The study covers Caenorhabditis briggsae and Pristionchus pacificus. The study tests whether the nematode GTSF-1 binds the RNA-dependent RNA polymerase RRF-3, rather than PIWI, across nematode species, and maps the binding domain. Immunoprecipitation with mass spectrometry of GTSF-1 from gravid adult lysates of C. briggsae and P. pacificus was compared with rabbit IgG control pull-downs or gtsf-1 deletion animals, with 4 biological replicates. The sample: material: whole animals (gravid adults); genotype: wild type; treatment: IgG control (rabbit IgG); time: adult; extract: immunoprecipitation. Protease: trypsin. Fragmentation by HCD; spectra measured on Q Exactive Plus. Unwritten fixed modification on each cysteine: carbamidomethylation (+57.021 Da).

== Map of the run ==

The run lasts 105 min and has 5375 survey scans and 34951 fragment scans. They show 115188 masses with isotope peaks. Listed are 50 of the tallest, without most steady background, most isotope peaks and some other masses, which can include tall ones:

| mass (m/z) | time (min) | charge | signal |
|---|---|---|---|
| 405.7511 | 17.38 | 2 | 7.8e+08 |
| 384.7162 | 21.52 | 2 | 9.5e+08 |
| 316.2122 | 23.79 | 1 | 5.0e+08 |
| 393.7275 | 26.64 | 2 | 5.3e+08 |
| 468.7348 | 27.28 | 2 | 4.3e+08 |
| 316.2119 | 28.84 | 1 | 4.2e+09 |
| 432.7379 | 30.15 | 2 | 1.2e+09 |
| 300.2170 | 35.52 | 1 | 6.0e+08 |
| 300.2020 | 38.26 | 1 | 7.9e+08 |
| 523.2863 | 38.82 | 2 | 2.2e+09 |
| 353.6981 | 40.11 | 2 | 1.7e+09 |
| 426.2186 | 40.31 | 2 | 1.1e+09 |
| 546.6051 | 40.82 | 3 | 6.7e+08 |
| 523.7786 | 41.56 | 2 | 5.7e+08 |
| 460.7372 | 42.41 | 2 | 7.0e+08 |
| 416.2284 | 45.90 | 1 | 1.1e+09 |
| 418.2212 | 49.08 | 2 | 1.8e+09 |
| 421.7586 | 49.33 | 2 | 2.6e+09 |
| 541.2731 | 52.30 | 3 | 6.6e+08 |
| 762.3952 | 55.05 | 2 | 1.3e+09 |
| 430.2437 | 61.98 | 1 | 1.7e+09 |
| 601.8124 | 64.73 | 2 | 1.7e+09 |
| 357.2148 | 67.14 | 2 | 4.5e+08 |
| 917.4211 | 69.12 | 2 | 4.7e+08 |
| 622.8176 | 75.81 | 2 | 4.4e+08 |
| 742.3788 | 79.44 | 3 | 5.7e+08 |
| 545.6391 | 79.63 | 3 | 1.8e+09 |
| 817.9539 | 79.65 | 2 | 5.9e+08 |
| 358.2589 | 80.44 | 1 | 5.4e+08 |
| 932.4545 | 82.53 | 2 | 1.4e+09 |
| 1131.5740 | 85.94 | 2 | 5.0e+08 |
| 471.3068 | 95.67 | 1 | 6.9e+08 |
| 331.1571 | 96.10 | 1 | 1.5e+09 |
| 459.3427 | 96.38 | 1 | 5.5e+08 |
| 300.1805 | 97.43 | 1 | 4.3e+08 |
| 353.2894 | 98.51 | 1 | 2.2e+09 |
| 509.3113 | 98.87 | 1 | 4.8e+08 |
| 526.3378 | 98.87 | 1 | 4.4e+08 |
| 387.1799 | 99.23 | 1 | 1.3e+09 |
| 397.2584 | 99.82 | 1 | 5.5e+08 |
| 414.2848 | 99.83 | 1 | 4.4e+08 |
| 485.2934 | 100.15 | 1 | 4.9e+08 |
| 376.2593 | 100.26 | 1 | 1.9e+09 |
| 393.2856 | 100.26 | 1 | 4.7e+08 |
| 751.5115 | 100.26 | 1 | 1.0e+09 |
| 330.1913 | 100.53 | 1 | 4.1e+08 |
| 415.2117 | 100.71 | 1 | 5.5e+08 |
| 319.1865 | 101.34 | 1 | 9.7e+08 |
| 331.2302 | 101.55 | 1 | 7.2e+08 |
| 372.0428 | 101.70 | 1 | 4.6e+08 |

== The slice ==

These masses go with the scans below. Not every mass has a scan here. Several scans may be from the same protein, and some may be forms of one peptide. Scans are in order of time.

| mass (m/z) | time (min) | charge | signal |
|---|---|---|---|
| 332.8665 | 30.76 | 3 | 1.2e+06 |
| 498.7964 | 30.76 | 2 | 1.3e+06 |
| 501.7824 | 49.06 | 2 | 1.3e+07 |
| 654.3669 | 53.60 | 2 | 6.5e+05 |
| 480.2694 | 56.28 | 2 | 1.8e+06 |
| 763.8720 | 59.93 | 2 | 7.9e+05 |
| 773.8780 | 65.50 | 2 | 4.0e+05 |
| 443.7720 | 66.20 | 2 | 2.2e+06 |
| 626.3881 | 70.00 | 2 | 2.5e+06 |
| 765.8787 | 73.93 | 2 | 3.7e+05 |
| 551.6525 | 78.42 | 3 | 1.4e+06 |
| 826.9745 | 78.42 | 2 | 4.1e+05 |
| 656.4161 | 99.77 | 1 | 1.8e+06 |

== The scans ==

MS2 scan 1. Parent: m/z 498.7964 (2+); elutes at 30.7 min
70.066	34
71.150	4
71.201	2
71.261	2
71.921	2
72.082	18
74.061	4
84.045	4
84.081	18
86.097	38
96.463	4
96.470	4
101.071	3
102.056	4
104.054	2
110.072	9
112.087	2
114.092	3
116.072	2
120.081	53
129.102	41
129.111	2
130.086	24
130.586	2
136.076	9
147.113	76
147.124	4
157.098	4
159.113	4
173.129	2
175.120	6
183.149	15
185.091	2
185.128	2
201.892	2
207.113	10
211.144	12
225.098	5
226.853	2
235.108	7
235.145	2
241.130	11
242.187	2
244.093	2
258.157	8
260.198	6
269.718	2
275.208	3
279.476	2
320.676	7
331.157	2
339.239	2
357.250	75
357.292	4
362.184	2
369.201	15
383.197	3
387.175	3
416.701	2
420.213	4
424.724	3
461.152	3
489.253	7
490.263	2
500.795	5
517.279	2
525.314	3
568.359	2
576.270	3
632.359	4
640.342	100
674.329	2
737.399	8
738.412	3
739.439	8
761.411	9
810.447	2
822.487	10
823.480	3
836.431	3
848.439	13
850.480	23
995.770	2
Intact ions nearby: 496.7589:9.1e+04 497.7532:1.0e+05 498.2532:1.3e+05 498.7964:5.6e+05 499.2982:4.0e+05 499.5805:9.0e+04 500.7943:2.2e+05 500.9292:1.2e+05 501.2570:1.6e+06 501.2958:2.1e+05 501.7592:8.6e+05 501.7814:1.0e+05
Rank 1: TRPAVDPIK, 0.95
Source protein: Ribonucleoside-diphosphate reductase (WBGene00097680, A0A2A6BWK0, Pristionchus pacificus)
Peak annotations: b_6 640.342, y_1 147.113, y_3 357.250, y_1-H2O 129.102, imm L/I 86.097, imm P 70.066, y_1-NH3 130.086, b_8 850.480, imm K-NH3 84.081, imm V 72.082, b_7²⁺ 369.201, int(PI-CO) 183.149, int(PI) 211.144, b_2-NH3 241.130, a_8 822.487, b_7 737.399, b_2 258.157, y_7 739.439, b_6²⁺ 320.676, y_2 260.198, a_1 74.061, b_5 525.314, y_3-H2O 339.239, imm R-NH3 112.087, y_2-H2O 242.187

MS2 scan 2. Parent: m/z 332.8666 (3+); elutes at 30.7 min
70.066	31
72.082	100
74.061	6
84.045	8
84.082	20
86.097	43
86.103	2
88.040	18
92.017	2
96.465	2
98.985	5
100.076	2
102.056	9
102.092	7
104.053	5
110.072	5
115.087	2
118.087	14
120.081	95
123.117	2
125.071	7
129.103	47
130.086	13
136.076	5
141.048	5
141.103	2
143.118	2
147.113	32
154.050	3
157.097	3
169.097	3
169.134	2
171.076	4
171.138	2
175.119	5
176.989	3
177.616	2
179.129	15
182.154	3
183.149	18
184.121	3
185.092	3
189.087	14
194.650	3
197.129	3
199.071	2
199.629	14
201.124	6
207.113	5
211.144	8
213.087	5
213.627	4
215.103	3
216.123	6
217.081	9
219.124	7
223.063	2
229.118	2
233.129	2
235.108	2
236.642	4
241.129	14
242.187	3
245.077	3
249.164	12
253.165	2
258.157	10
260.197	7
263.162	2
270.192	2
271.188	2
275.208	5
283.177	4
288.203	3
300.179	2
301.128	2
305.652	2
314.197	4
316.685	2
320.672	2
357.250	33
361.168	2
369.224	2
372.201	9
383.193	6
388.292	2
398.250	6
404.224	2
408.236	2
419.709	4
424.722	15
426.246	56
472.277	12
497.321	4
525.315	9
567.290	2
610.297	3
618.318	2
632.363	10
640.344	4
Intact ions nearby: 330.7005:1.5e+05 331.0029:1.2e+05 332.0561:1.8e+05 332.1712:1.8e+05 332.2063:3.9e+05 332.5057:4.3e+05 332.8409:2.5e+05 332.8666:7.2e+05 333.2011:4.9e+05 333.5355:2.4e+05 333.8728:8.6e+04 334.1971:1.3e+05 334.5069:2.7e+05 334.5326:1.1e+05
The same neutral mass as scan 1, in a different charge state and at about the same time. Recurring here: scan 1's b_2, b_5, b_6, b_6²⁺, y_1, y_2 and y_3.
Rank 1: TRPAVDPIK, 0.99
Source protein: Ribonucleoside-diphosphate reductase (WBGene00097680, A0A2A6BWK0, Pristionchus pacificus)
Peak annotations: imm V 72.082, b_4 426.246, y_1-H2O 129.103, imm L/I 86.097, y_3 357.250, y_1 147.113, imm P 70.066, imm K-NH3 84.082, imm D 88.040, int(PI-CO) 183.149, y_3²⁺ 179.129, b_2-NH3 241.129, y_1-NH3 130.086, y_4 472.277, b_2 258.157, b_5 525.315, int(PI) 211.144, y_2 260.197, int(PAVD) 383.193, a_4 398.250, y_1²⁺ 74.061, int(DP) 213.087, a_5 497.321, b_4²⁺ 213.627, b_6 640.344, y_4²⁺ 236.642, int(VD) 215.103, int(PA) 169.097, y_2-H2O 242.187, int(DP-CO) 185.092, b_5²⁺ 263.162, int(PA-CO) 141.103, b_4-H2O 408.236, b_6²⁺ 320.672

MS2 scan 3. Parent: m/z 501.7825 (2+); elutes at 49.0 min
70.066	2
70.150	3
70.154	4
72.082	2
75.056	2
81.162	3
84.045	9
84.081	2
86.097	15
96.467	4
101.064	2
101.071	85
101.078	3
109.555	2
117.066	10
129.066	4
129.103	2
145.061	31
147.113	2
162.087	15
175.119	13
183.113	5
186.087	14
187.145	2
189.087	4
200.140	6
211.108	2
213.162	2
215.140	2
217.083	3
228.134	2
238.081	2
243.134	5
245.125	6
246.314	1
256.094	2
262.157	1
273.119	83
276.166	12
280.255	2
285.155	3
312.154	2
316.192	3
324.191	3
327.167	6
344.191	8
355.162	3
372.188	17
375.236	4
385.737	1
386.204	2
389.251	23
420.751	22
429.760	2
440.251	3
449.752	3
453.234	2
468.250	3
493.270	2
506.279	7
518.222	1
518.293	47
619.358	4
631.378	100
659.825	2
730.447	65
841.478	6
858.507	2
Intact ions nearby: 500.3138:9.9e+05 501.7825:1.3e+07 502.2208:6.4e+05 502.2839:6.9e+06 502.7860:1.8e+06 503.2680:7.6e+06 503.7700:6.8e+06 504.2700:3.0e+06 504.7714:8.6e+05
Rank 1: SGQVRRGSR, 0.25
Source protein: Protein CBR-RGA-4 (rga-4, A8X275, Caenorhabditis briggsae), if the peptide is right
Peak annotations: y_5 631.378, imm Q 101.071, b_3 273.119, y_6 730.447, b_2 145.061, y_7-H2O²⁺ 420.751, b_4 372.188, int(GQ) 186.087, y_1 175.119, a_2 117.066, imm Q-NH3 84.045, a_4 344.191, y_7-NH3 841.478, int(QV-CO) 200.140, a_3 245.125, y_8-NH3²⁺ 449.752, int(GQV) 285.155, b_4-NH3 355.162, y_5²⁺ 316.192, imm V 72.082, precursor-NH3²⁺ 493.270, y_7 858.507, b_3-NH3 256.094, y_7²⁺ 429.760, int(QV) 228.134

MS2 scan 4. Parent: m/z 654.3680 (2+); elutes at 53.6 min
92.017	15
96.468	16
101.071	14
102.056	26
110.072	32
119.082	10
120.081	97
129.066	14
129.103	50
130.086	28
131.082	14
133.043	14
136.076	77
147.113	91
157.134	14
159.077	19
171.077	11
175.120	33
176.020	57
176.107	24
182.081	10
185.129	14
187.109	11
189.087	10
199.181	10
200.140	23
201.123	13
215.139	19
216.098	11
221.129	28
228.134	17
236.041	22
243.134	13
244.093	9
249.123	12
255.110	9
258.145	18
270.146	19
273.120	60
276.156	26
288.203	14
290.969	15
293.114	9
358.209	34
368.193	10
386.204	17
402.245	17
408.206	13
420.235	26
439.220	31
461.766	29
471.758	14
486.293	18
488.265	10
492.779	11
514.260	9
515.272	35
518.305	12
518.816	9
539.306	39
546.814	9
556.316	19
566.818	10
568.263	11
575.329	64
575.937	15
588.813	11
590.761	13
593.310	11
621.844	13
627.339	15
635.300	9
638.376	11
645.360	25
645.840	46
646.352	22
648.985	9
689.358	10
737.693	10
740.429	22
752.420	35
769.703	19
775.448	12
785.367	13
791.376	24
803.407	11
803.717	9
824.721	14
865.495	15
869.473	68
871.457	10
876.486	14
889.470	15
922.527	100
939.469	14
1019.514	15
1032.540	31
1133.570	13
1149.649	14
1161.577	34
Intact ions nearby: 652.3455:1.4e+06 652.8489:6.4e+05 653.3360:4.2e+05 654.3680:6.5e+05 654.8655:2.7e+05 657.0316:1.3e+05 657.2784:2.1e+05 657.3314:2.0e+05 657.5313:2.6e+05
Rank 1: SAGGIGLNVHNIR, 0.90
Source protein: Ribonucleoside-diphosphate reductase (WBGene00097680, A0A2A6BWK0, Pristionchus pacificus)
Peak annotations: y_8 922.527, y_11²⁺ 575.329, b_4 273.120, y_4 539.306, y_6 752.420, a_5 358.209, y_1 175.120, imm H 110.072, y_8²⁺ 461.766, precursor-H2O²⁺ 645.360, b_7 556.316, b_2 159.077, int(GGI) 228.134, y_3 402.245, b_5 386.204, y_7 865.495, y_11 1149.649, a_2 131.082, y_2 288.203, y_9²⁺ 518.305, b_3 216.098, y_5 638.376, b_5-H2O 368.193, y_11-NH3²⁺ 566.818, b_4-H2O 255.110, y_10²⁺ 546.814

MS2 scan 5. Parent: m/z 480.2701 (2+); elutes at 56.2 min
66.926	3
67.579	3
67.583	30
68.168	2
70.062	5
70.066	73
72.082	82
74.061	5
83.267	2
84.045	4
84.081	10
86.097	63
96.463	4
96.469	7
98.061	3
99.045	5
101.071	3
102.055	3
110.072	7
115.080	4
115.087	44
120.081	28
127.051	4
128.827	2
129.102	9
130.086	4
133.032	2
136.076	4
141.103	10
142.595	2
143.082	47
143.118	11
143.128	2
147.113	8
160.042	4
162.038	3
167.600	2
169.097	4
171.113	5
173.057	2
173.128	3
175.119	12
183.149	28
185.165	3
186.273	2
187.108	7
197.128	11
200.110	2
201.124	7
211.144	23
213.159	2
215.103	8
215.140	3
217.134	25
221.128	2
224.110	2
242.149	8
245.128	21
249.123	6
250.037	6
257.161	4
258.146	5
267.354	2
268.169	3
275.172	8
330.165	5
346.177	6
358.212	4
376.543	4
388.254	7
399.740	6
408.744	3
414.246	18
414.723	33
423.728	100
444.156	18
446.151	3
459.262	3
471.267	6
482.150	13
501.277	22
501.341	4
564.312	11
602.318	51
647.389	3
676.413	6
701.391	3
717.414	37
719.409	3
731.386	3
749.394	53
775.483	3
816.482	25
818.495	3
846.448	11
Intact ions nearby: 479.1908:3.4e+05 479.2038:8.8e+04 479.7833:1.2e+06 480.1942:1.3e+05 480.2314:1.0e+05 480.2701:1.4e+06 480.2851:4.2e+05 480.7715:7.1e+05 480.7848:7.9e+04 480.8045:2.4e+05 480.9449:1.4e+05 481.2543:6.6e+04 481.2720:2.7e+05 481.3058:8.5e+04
Rank 1: LPFTSPAAR, 0.98
Source protein: Ribonucleoside-diphosphate reductase (WBGene00097680, A0A2A6BWK0, Pristionchus pacificus)
Peak annotations: y_8²⁺ 423.728, imm P 70.066, imm L/I 86.097, y_7 749.394, y_8-H2O²⁺ 414.723, a_2 183.149, imm F 120.081, int(PF-CO) 217.134, b_2 211.144, y_5 501.277, int(PF) 245.128, y_4 414.246, y_1 175.119, y_8 846.448, int(PA-CO) 141.103, int(PFT) 346.177, int(FT) 249.123, precursor-H2O²⁺ 471.267, imm T 74.061, b_3 358.212, int(PA) 169.097, y_7-H2O 731.386, b_4 459.262, int(FT-CO) 221.128
Another precursor seems to contribute: AAVDTLLQK/2 at m/z 479.78, with b_2 143.082, y_1 147.113, b_3 242.149, y_2 275.172, y_3 388.254, y_4 501.341, y_6 717.414, y_7 816.482

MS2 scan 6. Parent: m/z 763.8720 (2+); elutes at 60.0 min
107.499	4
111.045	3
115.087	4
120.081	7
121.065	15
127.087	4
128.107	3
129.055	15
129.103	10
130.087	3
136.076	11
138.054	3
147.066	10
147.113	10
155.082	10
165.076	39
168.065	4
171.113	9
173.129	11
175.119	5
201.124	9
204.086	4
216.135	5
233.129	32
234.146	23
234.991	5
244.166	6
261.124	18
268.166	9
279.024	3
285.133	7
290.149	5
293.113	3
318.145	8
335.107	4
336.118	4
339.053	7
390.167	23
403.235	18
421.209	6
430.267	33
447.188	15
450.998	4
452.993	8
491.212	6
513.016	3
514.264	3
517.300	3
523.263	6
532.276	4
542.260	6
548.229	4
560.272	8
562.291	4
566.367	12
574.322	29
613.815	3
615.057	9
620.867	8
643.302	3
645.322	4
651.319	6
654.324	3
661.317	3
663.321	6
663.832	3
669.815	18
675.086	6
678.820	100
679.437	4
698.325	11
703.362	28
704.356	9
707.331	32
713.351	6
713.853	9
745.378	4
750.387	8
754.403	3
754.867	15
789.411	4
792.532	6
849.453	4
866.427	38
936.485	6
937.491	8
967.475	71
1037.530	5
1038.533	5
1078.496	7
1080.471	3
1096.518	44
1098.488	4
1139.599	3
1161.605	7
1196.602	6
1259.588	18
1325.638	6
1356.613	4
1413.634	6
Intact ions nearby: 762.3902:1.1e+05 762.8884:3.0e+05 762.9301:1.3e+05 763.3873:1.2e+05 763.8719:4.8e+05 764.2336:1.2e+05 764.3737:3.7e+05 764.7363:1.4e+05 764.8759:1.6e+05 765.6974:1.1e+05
Rank 1: LGPYETYEGSPVSK, 0.99
Source protein: Ribonucleoside-diphosphate reductase (WBGene00097680, A0A2A6BWK0, Pristionchus pacificus)
Peak annotations: y_12²⁺ 678.820, y_9 967.475, y_10 1096.518, y_8 866.427, y_4 430.267, int(PY-CO) 233.129, y_13²⁺ 707.331, y_6 574.322, y_7 703.362, int(PYE) 390.167, y_2 234.146, int(PY) 261.124, y_12-H2O²⁺ 669.815, y_11 1259.588, precursor-H2O²⁺ 754.867, int(GPYE) 447.188, y_13-H2O²⁺ 698.325, imm Y 136.076, y_1-H2O 129.103, y_1 147.113, int(GP) 155.082, b_3 268.166, b_2 171.113, int(GPY) 318.145, b_5 560.272, int(PYET) 491.212, b_5-H2O 542.260, y_2-H2O 216.135, a_5 532.276, int(GP-CO) 127.087, b_6 661.317, y_5 517.300, int(YE) 293.113, y_1-NH3 130.087

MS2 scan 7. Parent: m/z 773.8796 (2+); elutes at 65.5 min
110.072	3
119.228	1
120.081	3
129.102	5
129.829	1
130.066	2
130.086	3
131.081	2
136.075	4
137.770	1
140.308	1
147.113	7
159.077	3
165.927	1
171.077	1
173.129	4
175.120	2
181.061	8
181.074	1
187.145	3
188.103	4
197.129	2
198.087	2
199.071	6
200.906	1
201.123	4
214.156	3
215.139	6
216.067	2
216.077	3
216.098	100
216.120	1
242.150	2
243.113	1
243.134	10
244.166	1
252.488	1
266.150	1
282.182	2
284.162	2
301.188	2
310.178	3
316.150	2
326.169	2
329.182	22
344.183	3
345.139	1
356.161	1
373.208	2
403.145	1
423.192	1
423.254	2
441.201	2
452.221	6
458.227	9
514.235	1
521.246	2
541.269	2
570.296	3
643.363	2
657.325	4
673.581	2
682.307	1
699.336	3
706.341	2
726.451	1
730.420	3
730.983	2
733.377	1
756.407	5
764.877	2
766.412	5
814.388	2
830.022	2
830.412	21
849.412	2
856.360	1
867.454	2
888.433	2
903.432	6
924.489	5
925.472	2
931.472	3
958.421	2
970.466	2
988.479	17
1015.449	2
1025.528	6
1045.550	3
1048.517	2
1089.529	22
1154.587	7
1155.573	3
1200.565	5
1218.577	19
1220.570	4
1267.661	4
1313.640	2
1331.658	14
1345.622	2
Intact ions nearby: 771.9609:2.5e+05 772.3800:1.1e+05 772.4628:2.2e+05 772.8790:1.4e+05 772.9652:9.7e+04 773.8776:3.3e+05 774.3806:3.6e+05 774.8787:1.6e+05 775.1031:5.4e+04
Rank 1: SQIETGTPYM[+15.9949]LYK, 0.99
Source protein: Ribonucleoside-diphosphate reductase (WBGene00097680, A0A2A6BWK0, Pristionchus pacificus)
Peak annotations: b_2 216.098, b_3 329.182, y_9 1089.529, y_6 830.412, y_10 1218.577, y_8 988.479, y_11 1331.658, int(IE) 243.134, b_4 458.227, y_1 147.113, b_2-NH3 199.071, int(IE-CO) 215.139, y_9-CH4SO 1025.528, y_10-H2O 1200.565, y_1-H2O 129.102, y_6-CH4SO 766.412, y_8-CH4SO 924.489, y_11-CH4SO 1267.661, y_11-H2O²⁺ 657.325, imm Y 136.075, b_11-NH3 1220.570, a_2 188.103, y_2 310.178, int(IET) 344.183, y_1-NH3 130.086, int(TG) 159.077, y_4 570.296, b_7-H2O 699.336, int(QI-CO) 214.156, y_7 931.472, b_5-H2O 541.269, int(QI) 242.150, y_11-H2O 1313.640, a_3 301.188, y_8-H2O 970.466, precursor-H2O²⁺ 764.877, b_8 814.388, int(PYM[+15.9949]L) 521.246, y_3 423.254, b_2-H2O 198.087, int(IET-H2O) 326.169, b_4-NH3 441.201, int(TG-CO) 131.081

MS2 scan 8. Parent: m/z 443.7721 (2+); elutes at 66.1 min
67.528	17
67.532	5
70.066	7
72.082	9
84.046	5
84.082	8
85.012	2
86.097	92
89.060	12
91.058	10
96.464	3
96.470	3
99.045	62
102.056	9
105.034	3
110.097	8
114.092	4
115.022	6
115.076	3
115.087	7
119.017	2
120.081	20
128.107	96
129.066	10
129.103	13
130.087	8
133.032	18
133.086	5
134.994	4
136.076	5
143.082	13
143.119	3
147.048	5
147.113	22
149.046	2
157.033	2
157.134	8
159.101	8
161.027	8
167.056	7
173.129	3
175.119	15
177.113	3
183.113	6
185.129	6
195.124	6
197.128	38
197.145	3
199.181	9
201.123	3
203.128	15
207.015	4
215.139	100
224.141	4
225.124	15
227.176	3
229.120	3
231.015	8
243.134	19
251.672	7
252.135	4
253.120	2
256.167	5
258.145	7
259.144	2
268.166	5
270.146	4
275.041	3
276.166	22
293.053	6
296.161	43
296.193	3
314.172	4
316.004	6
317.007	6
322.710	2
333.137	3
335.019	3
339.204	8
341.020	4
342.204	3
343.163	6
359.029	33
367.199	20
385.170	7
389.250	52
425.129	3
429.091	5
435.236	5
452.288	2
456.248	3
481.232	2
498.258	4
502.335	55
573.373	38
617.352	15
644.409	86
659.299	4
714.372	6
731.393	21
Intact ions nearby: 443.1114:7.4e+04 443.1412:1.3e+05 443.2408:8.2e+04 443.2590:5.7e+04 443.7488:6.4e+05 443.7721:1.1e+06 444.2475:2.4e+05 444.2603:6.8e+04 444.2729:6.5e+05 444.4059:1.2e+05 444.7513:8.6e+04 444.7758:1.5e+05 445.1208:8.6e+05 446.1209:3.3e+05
Rank 1: EIAALLTR, 0.99
Source protein: Ribonucleoside-diphosphate reductase (WBGene00097680, A0A2A6BWK0, Pristionchus pacificus)
Peak annotations: a_2 215.139, imm L/I 86.097, y_6 644.409, y_4 502.335, y_3 389.250, b_3-H2O 296.161, y_5 573.373, y_2 276.166, b_4-H2O 367.199, b_2 243.134, b_2-H2O 225.124, y_1 175.119, int(AA) 143.082, int(LL-CO) 199.181, a_1 102.056, int(IA-CO) 157.134, int(AA-CO) 115.087, y_4²⁺ 251.672, int(IA) 185.129, int(IAA) 256.167, imm E-H2O 84.046, b_3 314.172, int(LL) 227.176, y_2-NH3 259.144, y_6²⁺ 322.710

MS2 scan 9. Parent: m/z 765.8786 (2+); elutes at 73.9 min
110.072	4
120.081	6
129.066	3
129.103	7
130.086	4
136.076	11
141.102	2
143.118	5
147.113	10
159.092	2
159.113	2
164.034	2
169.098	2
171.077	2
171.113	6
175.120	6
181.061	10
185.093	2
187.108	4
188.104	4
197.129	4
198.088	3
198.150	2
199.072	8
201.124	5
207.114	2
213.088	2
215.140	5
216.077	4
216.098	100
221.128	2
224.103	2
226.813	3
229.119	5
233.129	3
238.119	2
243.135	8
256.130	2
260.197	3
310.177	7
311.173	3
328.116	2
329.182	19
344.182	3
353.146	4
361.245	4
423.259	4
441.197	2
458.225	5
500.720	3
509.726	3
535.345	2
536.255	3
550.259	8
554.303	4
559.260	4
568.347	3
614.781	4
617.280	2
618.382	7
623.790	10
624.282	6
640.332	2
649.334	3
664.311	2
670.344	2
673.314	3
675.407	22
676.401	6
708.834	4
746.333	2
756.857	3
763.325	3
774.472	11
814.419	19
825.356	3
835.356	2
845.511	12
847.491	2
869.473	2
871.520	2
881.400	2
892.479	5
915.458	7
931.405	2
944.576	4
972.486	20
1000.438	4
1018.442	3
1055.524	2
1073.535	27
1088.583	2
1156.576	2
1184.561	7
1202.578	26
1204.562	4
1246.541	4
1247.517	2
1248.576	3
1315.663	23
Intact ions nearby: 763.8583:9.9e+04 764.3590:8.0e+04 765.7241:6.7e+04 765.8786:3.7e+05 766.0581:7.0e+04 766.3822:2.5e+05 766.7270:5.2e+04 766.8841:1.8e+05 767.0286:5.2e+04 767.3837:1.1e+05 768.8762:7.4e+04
Against scan 7, the neutral mass is about 16.00 Da lighter. Recurring here: scan 7's b_2, b_3, b_4, y_1, y_2 and y_3. Shifted by that mass: that scan's y_4 to 554.303, y_6 to 814.419, y_7 to 915.458, y_8 to 972.486, y_9 to 1073.535.
Rank 1: SQIETGTPYMLYK, 0.99
Source protein: Ribonucleoside-diphosphate reductase (WBGene00097680, A0A2A6BWK0, Pristionchus pacificus)
Peak annotations: b_2 216.098, y_9 1073.535, y_10 1202.578, y_11 1315.663, y_8 972.486, b_3 329.182, y_6 814.419, imm Y 136.076, y_1 147.113, b_2-NH3 199.072, int(IE) 243.135, y_1-H2O 129.103, y_7 915.458, y_10-H2O 1184.561, y_2 310.177, b_4 458.225, int(IE-CO) 215.140, y_3 423.259, y_1-NH3 130.086, y_4 554.303, a_2 188.104, b_11-NH3 1204.562, b_2-H2O 198.088, y_11-H2O²⁺ 649.334, b_3-H2O 311.173, int(IET) 344.182, y_9-H2O 1055.524, int(GTP) 256.130, b_4-NH3 441.197, int(GTP-H2O) 238.119

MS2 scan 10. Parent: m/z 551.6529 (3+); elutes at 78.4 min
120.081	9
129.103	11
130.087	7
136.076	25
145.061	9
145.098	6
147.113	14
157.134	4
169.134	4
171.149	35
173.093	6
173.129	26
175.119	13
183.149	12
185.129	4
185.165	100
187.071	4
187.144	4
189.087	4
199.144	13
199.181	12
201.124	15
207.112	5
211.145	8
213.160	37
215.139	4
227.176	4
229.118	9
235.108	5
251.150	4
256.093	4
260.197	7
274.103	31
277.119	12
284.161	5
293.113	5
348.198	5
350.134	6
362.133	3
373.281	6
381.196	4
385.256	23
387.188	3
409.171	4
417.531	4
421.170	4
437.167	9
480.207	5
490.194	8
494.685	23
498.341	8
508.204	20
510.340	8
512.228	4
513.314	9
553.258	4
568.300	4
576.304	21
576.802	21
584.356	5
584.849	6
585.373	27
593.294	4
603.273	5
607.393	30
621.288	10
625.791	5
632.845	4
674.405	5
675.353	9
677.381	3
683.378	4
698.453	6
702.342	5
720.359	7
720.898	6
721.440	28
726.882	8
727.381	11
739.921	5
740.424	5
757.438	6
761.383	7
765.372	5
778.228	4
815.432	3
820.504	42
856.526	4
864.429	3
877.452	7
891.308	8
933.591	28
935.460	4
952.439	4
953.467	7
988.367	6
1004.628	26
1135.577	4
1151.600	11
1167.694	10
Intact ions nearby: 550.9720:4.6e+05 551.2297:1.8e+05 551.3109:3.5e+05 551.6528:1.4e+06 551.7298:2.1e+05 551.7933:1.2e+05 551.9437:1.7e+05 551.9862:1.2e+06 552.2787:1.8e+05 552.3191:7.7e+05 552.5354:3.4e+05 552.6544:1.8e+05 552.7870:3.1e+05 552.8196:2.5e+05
Rank 1: VLSGEYAIVNPHLLK, 0.99
Source protein: Ribonucleoside-diphosphate reductase (WBGene00097680, A0A2A6BWK0, Pristionchus pacificus)
Peak annotations: a_2 185.165, y_7 820.504, b_2 213.160, int(SGE) 274.103, y_5 607.393, y_6 721.440, y_8 933.591, y_9 1004.628, imm Y 136.076, y_1 147.113, y_1-H2O 129.103, y_10 1167.694, int(SGEY) 437.167, y_4 510.340, y_2 260.197, y_1-NH3 130.087, b_7 720.359, y_3 373.281, y_13²⁺ 720.898, int(GEY) 350.134, b_7-H2O 702.342, y_3²⁺ 187.144, int(GEYA) 421.170, int(SGE-H2O) 256.093, y_12²⁺ 677.381, int(LSGE) 387.188, b_8-H2O 815.432

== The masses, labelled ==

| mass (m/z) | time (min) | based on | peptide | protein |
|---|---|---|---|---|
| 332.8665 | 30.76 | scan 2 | TRPAVDPIK | Ribonucleoside-diphosphate reductase (A0A2A6BWK0) |
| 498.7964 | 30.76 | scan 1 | TRPAVDPIK | Ribonucleoside-diphosphate reductase (A0A2A6BWK0) |
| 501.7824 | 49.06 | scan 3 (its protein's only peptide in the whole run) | SGQVRRGSR (only a guess) | rga-4, if the peptide is right (rests on one peptide) |
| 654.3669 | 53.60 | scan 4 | SAGGIGLNVHNIR | Ribonucleoside-diphosphate reductase (A0A2A6BWK0) |
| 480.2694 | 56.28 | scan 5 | LPFTSPAAR | Ribonucleoside-diphosphate reductase (A0A2A6BWK0) |
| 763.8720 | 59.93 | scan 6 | LGPYETYEGSPVSK | Ribonucleoside-diphosphate reductase (A0A2A6BWK0) |
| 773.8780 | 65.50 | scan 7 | SQIETGTPYM[+15.9949]LYK | Ribonucleoside-diphosphate reductase (A0A2A6BWK0) |
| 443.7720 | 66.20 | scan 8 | EIAALLTR | Ribonucleoside-diphosphate reductase (A0A2A6BWK0) |
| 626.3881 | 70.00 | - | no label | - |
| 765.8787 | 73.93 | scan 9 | SQIETGTPYMLYK | Ribonucleoside-diphosphate reductase (A0A2A6BWK0) |
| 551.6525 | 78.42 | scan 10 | VLSGEYAIVNPHLLK | Ribonucleoside-diphosphate reductase (A0A2A6BWK0) |
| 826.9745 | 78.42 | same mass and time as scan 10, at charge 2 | VLSGEYAIVNPHLLK | Ribonucleoside-diphosphate reductase (A0A2A6BWK0) |
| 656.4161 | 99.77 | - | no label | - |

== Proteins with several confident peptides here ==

- Scans 1, 2, 4, 5, 6, 7, 8, 9 and 10: 7 peptides of Ribonucleoside-diphosphate reductase (WBGene00097680, A0A2A6BWK0, Pristionchus pacificus). These scans cover residues 250-262, 402-414, 474-481, 523-531, 556-569, 635-649 and 747-755 of its 785 residues.